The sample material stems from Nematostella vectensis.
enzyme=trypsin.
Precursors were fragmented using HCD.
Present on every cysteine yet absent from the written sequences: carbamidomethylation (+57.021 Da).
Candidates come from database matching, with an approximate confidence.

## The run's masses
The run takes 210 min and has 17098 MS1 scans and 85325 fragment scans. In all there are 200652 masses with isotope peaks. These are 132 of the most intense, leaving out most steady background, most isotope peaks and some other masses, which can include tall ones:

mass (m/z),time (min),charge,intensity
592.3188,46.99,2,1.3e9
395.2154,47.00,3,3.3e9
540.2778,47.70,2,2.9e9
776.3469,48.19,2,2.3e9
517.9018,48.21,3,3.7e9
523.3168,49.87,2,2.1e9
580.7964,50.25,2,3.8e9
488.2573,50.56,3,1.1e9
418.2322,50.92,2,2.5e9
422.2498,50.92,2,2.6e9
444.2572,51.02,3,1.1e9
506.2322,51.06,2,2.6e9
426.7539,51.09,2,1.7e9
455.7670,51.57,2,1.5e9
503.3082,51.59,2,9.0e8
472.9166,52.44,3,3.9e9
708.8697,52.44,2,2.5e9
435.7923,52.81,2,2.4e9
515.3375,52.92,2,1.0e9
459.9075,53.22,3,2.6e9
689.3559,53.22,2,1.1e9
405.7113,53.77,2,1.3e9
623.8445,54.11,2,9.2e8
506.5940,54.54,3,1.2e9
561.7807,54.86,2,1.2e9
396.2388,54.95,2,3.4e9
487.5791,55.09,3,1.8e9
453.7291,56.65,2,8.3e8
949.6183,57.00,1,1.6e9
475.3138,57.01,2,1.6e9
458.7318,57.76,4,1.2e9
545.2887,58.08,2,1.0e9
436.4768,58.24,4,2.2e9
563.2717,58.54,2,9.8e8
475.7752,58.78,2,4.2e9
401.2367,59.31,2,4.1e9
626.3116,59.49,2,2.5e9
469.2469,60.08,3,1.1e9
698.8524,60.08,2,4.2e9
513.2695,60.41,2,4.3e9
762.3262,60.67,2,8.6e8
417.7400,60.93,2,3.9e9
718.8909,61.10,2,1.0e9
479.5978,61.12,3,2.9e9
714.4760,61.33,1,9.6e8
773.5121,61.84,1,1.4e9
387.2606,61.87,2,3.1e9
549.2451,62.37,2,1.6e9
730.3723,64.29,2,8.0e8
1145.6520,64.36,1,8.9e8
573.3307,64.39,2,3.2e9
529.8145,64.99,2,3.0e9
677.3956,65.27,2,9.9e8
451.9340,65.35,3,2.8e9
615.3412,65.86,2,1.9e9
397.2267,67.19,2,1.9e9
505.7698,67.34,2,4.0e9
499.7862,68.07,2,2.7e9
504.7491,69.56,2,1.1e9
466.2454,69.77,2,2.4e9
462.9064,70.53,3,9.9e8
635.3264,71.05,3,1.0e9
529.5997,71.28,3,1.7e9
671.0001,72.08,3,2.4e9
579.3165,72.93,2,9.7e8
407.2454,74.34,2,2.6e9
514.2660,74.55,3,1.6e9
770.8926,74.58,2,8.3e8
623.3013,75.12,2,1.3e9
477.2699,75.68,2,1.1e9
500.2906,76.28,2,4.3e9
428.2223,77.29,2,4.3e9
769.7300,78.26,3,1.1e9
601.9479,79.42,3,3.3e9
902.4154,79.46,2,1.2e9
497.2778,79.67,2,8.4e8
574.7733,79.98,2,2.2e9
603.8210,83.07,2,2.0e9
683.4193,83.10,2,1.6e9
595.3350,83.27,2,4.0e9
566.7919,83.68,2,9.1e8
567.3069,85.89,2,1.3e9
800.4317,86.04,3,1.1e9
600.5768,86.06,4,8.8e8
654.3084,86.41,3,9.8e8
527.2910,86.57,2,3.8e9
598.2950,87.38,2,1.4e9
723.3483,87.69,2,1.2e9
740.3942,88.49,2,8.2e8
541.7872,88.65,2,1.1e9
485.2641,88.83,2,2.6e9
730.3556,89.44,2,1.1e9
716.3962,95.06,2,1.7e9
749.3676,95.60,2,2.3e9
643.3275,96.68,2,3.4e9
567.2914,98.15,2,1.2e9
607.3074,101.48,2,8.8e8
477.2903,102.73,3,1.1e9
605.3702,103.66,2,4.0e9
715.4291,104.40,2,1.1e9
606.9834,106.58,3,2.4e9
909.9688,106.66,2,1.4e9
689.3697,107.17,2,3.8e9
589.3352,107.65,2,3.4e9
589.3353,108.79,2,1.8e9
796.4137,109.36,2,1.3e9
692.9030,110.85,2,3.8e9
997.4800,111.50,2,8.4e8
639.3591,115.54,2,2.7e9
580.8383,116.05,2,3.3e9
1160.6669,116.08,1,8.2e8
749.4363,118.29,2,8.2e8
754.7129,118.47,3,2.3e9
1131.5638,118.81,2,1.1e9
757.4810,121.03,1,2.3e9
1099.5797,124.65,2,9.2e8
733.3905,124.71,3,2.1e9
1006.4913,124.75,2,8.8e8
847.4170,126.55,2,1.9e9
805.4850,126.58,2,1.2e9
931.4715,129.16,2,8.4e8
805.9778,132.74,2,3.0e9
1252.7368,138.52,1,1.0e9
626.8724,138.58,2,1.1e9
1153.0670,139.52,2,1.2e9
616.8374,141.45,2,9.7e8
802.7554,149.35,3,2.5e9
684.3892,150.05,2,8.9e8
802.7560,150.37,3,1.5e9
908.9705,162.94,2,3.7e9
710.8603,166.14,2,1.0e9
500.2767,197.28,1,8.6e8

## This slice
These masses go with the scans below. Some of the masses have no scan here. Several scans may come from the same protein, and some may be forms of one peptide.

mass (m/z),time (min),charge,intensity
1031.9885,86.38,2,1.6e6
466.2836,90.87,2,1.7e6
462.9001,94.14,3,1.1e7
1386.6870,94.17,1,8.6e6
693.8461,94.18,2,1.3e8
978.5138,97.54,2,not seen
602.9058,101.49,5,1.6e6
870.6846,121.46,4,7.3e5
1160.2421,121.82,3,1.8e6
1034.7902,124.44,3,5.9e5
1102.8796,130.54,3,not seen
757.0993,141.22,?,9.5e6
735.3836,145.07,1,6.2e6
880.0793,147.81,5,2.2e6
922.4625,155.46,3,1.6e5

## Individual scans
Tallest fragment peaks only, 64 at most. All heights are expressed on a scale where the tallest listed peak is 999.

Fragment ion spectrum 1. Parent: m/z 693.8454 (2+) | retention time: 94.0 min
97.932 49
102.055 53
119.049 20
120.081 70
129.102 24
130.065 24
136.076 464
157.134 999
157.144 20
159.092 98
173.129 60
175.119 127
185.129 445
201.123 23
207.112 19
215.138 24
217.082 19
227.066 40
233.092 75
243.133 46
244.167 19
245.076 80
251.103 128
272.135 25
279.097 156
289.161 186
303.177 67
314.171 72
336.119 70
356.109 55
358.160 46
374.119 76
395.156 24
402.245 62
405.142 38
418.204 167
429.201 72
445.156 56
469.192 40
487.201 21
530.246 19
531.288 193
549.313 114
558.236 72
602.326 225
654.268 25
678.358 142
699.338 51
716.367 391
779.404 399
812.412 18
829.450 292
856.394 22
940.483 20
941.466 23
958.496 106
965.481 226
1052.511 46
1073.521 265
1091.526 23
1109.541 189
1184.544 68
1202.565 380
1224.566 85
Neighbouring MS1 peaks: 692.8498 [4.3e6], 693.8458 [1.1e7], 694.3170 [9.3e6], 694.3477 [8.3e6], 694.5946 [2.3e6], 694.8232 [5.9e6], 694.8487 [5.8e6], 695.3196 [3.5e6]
Peak labels: 175.119 = y1 | 289.161 = y2 | 418.204 = y3 | 531.288 = y4 | 602.326 = y5 | 716.367 = y6 | 829.450 = y7 | 958.496 = y8 | 1073.521 = y9 | 1202.565 = y10 | 185.129 = b2 | 314.171 = b3 | 429.201 = b4 | 558.236 = b5 | 856.394 = b8 | 272.135 = y2-NH3 | 699.338 = y6-NH3 | 940.483 = y8-H2O | 941.466 = y8-NH3 | 1184.544 = y10-H2O | 157.134 = a2 | 530.246 = a5 | 215.138 = internal IE-CO | 217.082 = internal ED-CO | 227.066 = internal ED-H2O | 243.133 = internal IE | 245.076 = internal ED | 356.109 = internal EDE-H2O | 358.160 = internal IED | 374.119 = internal EDE | 487.201 = internal IEDE | 102.055 = immonium E
Leading candidate: AIEDELNALENR
Conf.: 99%
From: phosphoenolpyruvate carboxykinase (GTP) (NEMVEDRAFT_v1g166166, A7S416)

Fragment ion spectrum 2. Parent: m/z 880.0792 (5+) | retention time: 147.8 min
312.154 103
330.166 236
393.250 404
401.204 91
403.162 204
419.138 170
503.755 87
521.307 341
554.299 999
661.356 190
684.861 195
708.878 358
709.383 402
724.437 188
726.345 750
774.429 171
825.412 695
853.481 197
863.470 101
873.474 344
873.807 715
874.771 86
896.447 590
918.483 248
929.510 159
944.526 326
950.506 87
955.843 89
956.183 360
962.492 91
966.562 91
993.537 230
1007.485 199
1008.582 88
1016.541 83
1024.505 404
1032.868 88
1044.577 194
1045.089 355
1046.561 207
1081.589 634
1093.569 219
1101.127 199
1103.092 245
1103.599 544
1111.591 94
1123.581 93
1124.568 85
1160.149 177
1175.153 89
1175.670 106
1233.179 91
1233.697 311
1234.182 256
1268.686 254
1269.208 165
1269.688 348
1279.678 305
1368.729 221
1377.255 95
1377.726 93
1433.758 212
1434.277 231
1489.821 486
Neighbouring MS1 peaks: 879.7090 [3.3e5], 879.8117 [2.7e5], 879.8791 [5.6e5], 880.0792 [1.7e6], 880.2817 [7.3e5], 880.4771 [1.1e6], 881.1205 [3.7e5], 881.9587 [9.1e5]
Peak labels: 554.299 = y4 | 726.345 = y6 | 825.412 = y7 | 896.447 = y8 | 1024.505 = y9 | 1123.581 = y10 | 708.878 = y13^2 | 330.166 = b3 | 661.356 = b6 | 774.429 = b7 | 918.483 = b9 | 955.843 = b26^3 | 1489.821 = b27^2 | 993.537 = b27^3 | 1007.485 = y9-NH3 | 503.755 = y9-H2O^2 | 1044.577 = y19-H2O^2 | 1045.089 = y19-NH3^2 | 312.154 = b3-H2O | 393.250 = internal PPVV | 401.204 = internal DTLA | 521.307 = internal PPVVQ | 709.383 = y13^2 iso1 | 956.183 = b26^3 iso1
Leading candidate: IDTLAFLGSILSQHSPQVFHPHVQVLLPPVVQAVGDPFYK as its M+2 isotope
Conf.: 65%
Runners-up: IDTLAFLGSILSQHSPQVFHPHVQ[Deamidated]VLLPPVVQAVGDPFYK as its M+1 isotope (10%); IDTLAFLGSILSQ[Deamidated]HSPQVFHPHVQVLLPPVVQAVGDPFYK as its M+1 isotope (5%); IDTLAFLGSILSQHSPQ[Deamidated]VFHPHVQVLLPPVVQAVGDPFYK as its M+1 isotope (5%)
From: Cullin-associated NEDD8-dissociated protein 1 (NEMVEDRAFT_v1g128552, A7SR99)

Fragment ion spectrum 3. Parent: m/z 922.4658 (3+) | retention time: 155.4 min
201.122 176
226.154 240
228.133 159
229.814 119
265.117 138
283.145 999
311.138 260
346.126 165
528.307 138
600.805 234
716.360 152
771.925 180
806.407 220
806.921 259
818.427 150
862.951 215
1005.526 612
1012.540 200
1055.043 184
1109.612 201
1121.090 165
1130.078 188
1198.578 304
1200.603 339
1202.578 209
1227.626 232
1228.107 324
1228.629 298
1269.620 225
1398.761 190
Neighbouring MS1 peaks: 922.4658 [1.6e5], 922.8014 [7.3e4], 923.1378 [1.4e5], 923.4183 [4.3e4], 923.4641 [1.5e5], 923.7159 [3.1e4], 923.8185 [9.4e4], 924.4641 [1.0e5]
Peak labels: 716.360 = y6 | 1202.578 = y10 | 806.407 = y14^2 | 862.951 = y15^2 | 1005.526 = y18^2 | 1055.043 = y19^2 | 1227.626 = y22^2 | 311.138 = b2 | 283.145 = a2 | 226.154 = internal PK | 228.133 = internal LN
Leading candidate: YFTDEVGIDLPKAIEDELNALENR as its M+1 isotope
Conf.: 90%
From: phosphoenolpyruvate carboxykinase (GTP) (NEMVEDRAFT_v1g166166, A7S416)

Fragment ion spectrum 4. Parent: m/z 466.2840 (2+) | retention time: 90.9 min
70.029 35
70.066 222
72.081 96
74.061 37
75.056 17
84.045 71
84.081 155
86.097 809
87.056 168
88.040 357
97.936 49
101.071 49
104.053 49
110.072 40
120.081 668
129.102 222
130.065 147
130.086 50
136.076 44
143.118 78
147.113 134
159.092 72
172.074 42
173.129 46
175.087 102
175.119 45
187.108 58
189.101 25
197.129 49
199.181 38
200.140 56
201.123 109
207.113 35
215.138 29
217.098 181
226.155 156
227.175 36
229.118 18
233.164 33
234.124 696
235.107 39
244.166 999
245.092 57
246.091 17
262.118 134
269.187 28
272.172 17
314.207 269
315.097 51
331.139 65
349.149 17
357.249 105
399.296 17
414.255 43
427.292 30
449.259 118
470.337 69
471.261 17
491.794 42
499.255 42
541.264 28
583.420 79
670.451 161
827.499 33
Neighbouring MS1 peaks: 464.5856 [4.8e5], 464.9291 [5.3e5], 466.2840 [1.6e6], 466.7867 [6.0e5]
Peak labels: 147.113 = y1 | 244.166 = y2 | 357.249 = y3 | 470.337 = y4 | 583.420 = y5 | 670.451 = y6 | 262.118 = b2 | 349.149 = b3 | 129.102 = y1-H2O | 130.086 = y1-NH3 | 226.155 = y2-H2O | 245.092 = b2-NH3 | 331.139 = b3-H2O | 87.056 = a1 | 234.124 = a2 | 173.129 = internal SL-CO | 199.181 = internal LL-CO | 201.123 = internal SL | 207.113 = internal FS-CO | 217.098 = internal FS-H2O | 227.175 = internal LL | 235.107 = internal FS | 314.207 = internal SLL | 427.292 = internal SLLI | 70.066 = immonium P | 84.081 = immonium K-NH3 | 86.097 = immonium L/I | 120.081 = immonium F
Leading candidate: NFSLLIPK
Conf.: 99%
From: Nicotinate-nucleotide pyrophosphorylase [carboxylating] (qprt, A7SG73)

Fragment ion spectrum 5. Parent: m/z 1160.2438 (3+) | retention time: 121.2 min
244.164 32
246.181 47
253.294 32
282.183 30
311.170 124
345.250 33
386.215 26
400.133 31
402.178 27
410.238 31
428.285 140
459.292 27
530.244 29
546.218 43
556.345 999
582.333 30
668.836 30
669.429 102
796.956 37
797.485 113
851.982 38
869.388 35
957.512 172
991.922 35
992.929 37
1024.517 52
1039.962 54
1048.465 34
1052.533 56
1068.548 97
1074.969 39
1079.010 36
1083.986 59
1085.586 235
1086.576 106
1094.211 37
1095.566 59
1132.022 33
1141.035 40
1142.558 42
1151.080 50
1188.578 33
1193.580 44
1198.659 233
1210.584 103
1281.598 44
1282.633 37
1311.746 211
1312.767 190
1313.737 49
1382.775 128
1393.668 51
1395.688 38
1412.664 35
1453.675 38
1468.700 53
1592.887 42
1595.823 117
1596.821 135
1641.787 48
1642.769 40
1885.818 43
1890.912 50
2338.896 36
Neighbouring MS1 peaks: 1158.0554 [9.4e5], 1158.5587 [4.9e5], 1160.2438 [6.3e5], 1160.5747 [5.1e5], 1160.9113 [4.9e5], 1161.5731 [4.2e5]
Peak labels: 246.181 = y2 | 345.250 = y3 | 459.292 = y4 | 556.345 = y5 | 669.429 = y6 | 797.485 = y7 | 957.512 = y8 | 1085.586 = y9 | 1198.659 = y10 | 1311.746 = y11 | 1382.775 = y12 | 796.956 = y14^2 | 386.215 = b3 | 582.333 = b5 | 1024.517 = b10 | 1095.566 = b11 | 1210.584 = b12 | 1281.598 = b13 | 1412.664 = b14 | 1885.818 = b19 | 991.922 = b20^2 | 1048.465 = b21^2 | 1083.986 = b22^2 | 1068.548 = y9-NH3 | 1039.962 = b21-NH3^2 | 1074.969 = b22-H2O^2 | 1132.022 = b23-NH3^2 | 1188.578 = b24-NH3^2 | 282.183 = internal PLA | 311.170 = internal PNV | 402.178 = internal LQC | 410.238 = internal PNVV
Leading candidate: QTRPVAGQADADAMDEDGGPLALLQCQIPNVVK as its M+1 isotope
Conf.: 99%
From: Cullin-associated NEDD8-dissociated protein 1 (NEMVEDRAFT_v1g128552, A7SR99)

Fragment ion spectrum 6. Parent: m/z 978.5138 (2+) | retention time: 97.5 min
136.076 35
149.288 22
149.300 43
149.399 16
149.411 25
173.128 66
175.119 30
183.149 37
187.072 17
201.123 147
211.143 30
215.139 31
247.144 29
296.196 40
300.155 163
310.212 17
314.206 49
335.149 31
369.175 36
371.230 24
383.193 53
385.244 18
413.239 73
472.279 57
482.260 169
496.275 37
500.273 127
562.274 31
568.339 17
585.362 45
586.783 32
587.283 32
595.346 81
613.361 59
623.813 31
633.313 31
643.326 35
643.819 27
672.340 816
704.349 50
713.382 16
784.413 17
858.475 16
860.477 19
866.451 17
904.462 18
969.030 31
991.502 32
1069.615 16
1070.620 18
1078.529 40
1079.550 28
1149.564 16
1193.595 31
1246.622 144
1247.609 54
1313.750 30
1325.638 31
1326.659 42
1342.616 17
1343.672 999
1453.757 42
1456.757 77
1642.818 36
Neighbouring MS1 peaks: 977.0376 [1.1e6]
Peak labels: 175.119 = y1 | 335.149 = y2 | 562.274 = y4 | 633.313 = y5 | 704.349 = y6 | 904.462 = y8 | 991.502 = y9 | 1078.529 = y10 | 1149.564 = y11 | 1246.622 = y12 | 623.813 = y12^2 | 1343.672 = y13 | 672.340 = y13^2 | 1456.757 = y14 | 1642.818 = y16 | 201.123 = b2 | 314.206 = b3 | 371.230 = b4 | 500.273 = b5 | 613.361 = b6 | 1326.659 = y13-NH3 | 296.196 = b3-H2O | 482.260 = b5-H2O | 595.346 = b6-H2O | 860.477 = b9-H2O | 173.128 = a2 | 472.279 = a5 | 585.362 = a6 | 183.149 = internal LP-CO | 187.072 = internal GE | 211.143 = internal LP | 300.155 = internal IGE | 413.239 = internal IGEL
Leading candidate: TVIGELPPASSSLAANICR
Conf.: 99%
From: Cullin-associated NEDD8-dissociated protein 1 (NEMVEDRAFT_v1g128552, A7SR99)

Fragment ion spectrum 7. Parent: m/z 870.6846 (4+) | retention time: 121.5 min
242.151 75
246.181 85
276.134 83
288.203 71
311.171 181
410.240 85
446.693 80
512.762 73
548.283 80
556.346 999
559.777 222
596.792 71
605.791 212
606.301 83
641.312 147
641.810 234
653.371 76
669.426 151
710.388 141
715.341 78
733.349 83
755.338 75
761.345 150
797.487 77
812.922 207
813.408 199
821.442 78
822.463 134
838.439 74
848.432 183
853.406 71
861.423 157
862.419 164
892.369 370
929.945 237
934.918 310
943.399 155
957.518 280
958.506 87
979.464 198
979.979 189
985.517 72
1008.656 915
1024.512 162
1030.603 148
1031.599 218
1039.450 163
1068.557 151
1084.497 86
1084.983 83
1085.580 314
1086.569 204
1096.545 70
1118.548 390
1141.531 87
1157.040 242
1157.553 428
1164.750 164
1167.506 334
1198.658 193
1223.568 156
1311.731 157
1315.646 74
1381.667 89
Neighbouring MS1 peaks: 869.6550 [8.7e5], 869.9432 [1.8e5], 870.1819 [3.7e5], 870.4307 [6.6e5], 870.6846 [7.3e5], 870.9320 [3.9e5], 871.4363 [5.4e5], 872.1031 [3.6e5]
Peak labels: 246.181 = y2 | 556.346 = y5 | 669.426 = y6 | 797.487 = y7 | 957.518 = y8 | 1085.580 = y9 | 1198.658 = y10 | 1311.731 = y11 | 653.371 = b6 | 710.388 = b7 | 838.439 = b8 | 1024.512 = b10 | 512.762 = b10^2 | 548.283 = b11^2 | 605.791 = b12^2 | 641.312 = b13^2 | 943.399 = b19^2 | 1068.557 = y9-NH3 | 596.792 = b12-H2O^2 | 755.338 = b15-H2O^2 | 1039.450 = b21-H2O^2 | 311.171 = internal PNV | 410.240 = internal PNVV | 641.810 = b13^2 iso1
Leading candidate: QTRPVAGQADADAMDEDGGPLALLQCQIPNVVK as its M+2 isotope
Conf.: 99%
From: Cullin-associated NEDD8-dissociated protein 1 (NEMVEDRAFT_v1g128552, A7SR99)

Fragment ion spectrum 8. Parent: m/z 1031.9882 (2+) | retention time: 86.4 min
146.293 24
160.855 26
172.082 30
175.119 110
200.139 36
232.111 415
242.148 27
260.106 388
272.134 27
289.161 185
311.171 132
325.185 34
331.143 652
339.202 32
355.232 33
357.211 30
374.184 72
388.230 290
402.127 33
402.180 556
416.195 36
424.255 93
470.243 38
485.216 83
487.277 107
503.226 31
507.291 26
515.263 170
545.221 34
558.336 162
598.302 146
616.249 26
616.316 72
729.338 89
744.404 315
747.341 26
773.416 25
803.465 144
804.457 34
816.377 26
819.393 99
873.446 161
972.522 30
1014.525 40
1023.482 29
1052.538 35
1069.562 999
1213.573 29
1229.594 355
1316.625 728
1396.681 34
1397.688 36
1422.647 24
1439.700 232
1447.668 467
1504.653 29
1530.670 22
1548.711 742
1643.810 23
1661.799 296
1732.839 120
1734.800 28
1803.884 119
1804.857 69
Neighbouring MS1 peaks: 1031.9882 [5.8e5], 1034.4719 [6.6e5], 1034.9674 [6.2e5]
Peak labels: 175.119 = y1 | 289.161 = y2 | 388.230 = y3 | 558.336 = y5 | 744.404 = y7 | 873.446 = y8 | 1069.562 = y10 | 1229.594 = y11 | 1316.625 = y12 | 1447.668 = y13 | 1548.711 = y14 | 1661.799 = y15 | 1732.839 = y16 | 1803.884 = y17 | 260.106 = b2 | 331.143 = b3 | 402.180 = b4 | 515.263 = b5 | 616.316 = b6 | 272.134 = y2-NH3 | 1052.538 = y10-NH3 | 598.302 = b6-H2O | 729.338 = b7-H2O | 816.377 = b8-H2O | 232.111 = a2 | 374.184 = a4 | 1023.482 = parent-NH3^2 | 242.148 = internal VAA | 355.232 = internal VAAL | 357.211 = internal AALT
Leading candidate: CVAALTMSCPVEGEAVVNR
Conf.: 99%
From: Cullin-associated NEDD8-dissociated protein 1 (NEMVEDRAFT_v1g128552, A7SR99)

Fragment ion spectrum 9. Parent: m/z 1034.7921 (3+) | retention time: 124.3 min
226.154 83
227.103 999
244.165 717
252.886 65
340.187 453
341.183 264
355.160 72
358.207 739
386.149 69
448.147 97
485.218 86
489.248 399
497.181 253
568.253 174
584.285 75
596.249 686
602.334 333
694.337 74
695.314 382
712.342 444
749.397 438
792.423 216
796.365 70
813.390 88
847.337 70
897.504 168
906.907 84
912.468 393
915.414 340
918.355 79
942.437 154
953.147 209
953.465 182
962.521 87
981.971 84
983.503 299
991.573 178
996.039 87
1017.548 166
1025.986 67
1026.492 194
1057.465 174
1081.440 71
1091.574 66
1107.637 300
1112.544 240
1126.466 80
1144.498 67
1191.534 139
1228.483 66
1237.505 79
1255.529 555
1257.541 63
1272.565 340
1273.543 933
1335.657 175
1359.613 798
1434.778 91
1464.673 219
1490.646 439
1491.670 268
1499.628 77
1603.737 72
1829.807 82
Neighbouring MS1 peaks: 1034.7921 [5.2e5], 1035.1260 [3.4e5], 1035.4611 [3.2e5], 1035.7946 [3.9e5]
Peak labels: 244.165 = y2 | 358.207 = y3 | 489.248 = y4 | 602.334 = y5 | 749.397 = y6 | 912.468 = y7 | 983.503 = y8 | 1112.544 = y9 | 1272.565 = y10 | 1359.613 = y11 | 1490.646 = y12 | 1603.737 = y13 | 1829.807 = y15 | 915.414 = y15^2 | 386.149 = b3 | 712.342 = b6 | 813.390 = b7 | 942.437 = b8 | 1057.465 = b9 | 1144.498 = b10 | 1273.543 = b11 | 1499.628 = b13 | 226.154 = y2-H2O | 341.183 = y3-NH3 | 906.907 = y15-NH3^2 | 497.181 = b4-NH3 | 596.249 = b5-NH3 | 694.337 = b6-H2O | 695.314 = b6-NH3 | 796.365 = b7-NH3 | 1126.466 = b10-H2O | 1255.529 = b11-H2O | 227.103 = internal EP | 340.187 = internal PEL | 448.147 = internal SCEA | 485.218 = internal PCQV | 584.285 = internal PCQVV
Leading candidate: QPCQVVTEDSEPELMSCEAYFLMNPK
Conf.: 99%
From: Gamma-glutamylcyclotransferase family protein (NEMVEDRAFT_v1g247277, A7STA6)

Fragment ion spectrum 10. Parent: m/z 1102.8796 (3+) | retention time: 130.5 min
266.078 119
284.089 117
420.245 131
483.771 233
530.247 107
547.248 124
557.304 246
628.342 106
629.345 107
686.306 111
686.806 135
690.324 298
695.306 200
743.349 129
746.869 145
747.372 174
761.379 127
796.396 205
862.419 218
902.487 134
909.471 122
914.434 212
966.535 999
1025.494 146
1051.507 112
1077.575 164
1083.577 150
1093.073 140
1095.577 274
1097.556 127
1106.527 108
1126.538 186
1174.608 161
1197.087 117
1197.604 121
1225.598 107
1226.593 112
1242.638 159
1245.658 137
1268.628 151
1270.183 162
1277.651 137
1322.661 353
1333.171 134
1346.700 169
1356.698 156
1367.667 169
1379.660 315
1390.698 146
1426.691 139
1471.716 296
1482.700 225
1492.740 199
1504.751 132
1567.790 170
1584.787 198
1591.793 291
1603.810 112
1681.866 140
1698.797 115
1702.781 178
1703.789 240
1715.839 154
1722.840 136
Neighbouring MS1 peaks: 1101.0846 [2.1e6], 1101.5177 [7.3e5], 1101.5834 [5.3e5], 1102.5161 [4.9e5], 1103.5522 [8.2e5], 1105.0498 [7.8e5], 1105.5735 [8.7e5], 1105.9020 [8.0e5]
Peak labels: 420.245 = y4 | 557.304 = y5 | 966.535 = y9 | 483.771 = y9^2 | 1095.577 = y10 | 1242.638 = y11 | 1356.698 = y12 | 1471.716 = y13 | 1584.787 = y14 | 1715.839 = y15 | 1197.087 = y22^2 | 530.247 = b5 | 914.434 = b9 | 1051.507 = b10 | 1379.660 = b14 | 690.324 = b14^2 | 1492.740 = b15 | 746.869 = b15^2 | 1591.793 = b16 | 796.396 = b16^2 | 1722.840 = b17 | 1106.527 = b21^2 | 1077.575 = y10-H2O | 1225.598 = y11-NH3 | 1567.790 = y14-NH3 | 1698.797 = y15-NH3 | 909.471 = b18-H2O^2 | 747.372 = b15^2 iso1 | 1226.593 = y11-NH3 iso1
Leading candidate: SLEEALEAAHAGAEIVMLDNFEPQALHTTAK
Conf.: 98%
From: Nicotinate-nucleotide pyrophosphorylase [carboxylating] (qprt, A7SG73)

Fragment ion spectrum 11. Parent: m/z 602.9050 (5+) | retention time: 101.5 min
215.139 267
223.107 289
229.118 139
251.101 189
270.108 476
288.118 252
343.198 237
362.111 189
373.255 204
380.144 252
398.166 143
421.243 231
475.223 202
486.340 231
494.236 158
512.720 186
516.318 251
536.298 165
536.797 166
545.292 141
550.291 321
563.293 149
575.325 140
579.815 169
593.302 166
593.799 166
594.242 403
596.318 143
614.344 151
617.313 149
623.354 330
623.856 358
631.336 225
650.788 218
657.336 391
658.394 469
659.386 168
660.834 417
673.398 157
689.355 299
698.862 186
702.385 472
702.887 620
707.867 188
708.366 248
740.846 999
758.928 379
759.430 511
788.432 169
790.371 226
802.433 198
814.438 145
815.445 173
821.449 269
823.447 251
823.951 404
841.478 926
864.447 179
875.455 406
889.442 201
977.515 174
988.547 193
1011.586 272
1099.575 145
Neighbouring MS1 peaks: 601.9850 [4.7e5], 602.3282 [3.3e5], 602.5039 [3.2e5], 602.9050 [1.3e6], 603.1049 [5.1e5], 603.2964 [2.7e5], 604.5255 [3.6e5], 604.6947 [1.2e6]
Peak labels: 673.398 = y5 | 788.432 = y6 | 875.455 = y7 | 988.547 = y8 | 617.313 = y10^2 | 660.834 = y11^2 | 740.846 = y12^2 | 494.236 = y12^3 | 708.366 = y18^3 | 657.336 = b5 | 1099.575 = b9 | 550.291 = b9^2 | 707.867 = b12^2 | 563.293 = b14^3 | 698.862 = b12-H2O^2 | 362.111 = internal CSN
Leading candidate: VKEYHVETIVDTLCSNMLSDKEQLR as its M+3 isotope
Conf.: 90%
From: Cullin-associated NEDD8-dissociated protein 1 (NEMVEDRAFT_v1g128552, A7SR99)

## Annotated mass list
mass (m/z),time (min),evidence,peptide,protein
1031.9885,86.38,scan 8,CVAALTMSCPVEGEAVVNR,Cullin-associated NEDD8-dissociated protein 1 (A7SR99)
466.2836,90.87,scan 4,NFSLLIPK,qprt
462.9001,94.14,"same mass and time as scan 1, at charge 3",AIEDELNALENR,phosphoenolpyruvate carboxykinase (GTP) (A7S416)
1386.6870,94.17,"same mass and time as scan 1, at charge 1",AIEDELNALENR,phosphoenolpyruvate carboxykinase (GTP) (A7S416)
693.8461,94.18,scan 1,AIEDELNALENR,phosphoenolpyruvate carboxykinase (GTP) (A7S416)
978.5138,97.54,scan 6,TVIGELPPASSSLAANICR,Cullin-associated NEDD8-dissociated protein 1 (A7SR99)
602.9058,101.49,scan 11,VKEYHVETIVDTLCSNMLSDKEQLR as its M+3 isotope,Cullin-associated NEDD8-dissociated protein 1 (A7SR99)
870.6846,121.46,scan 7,QTRPVAGQADADAMDEDGGPLALLQCQIPNVVK as its M+2 isotope,Cullin-associated NEDD8-dissociated protein 1 (A7SR99)
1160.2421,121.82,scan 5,QTRPVAGQADADAMDEDGGPLALLQCQIPNVVK as its M+1 isotope,Cullin-associated NEDD8-dissociated protein 1 (A7SR99)
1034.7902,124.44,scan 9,QPCQVVTEDSEPELMSCEAYFLMNPK,Gamma-glutamylcyclotransferase family protein (A7STA6)
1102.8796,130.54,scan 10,SLEEALEAAHAGAEIVMLDNFEPQALHTTAK,qprt
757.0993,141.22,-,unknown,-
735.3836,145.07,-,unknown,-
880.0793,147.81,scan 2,IDTLAFLGSILSQHSPQVFHPHVQVLLPPVVQAVGDPFYK as its M+2 isotope (uncertain),Cullin-associated NEDD8-dissociated protein 1 (A7SR99)
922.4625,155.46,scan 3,YFTDEVGIDLPKAIEDELNALENR as its M+1 isotope,phosphoenolpyruvate carboxykinase (GTP) (A7S416)

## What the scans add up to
- Scans 1 and 3: 2 peptides of phosphoenolpyruvate carboxykinase (GTP) (NEMVEDRAFT_v1g166166, A7S416). These scans cover residues 591-614 of its 619 residues.
- Scans 2, 5, 6, 7, 8 and 11: 5 peptides of Cullin-associated NEDD8-dissociated protein 1 (NEMVEDRAFT_v1g128552, A7SR99). These scans cover residues 79-103, 112-130, 406-438, 496-535 and 808-826 of its 924 residues.
- Scans 4 and 10: 2 peptides of Nicotinate-nucleotide pyrophosphorylase [carboxylating] (qprt, A7SG73). These scans cover residues 9-16 and 208-238 of its 289 residues.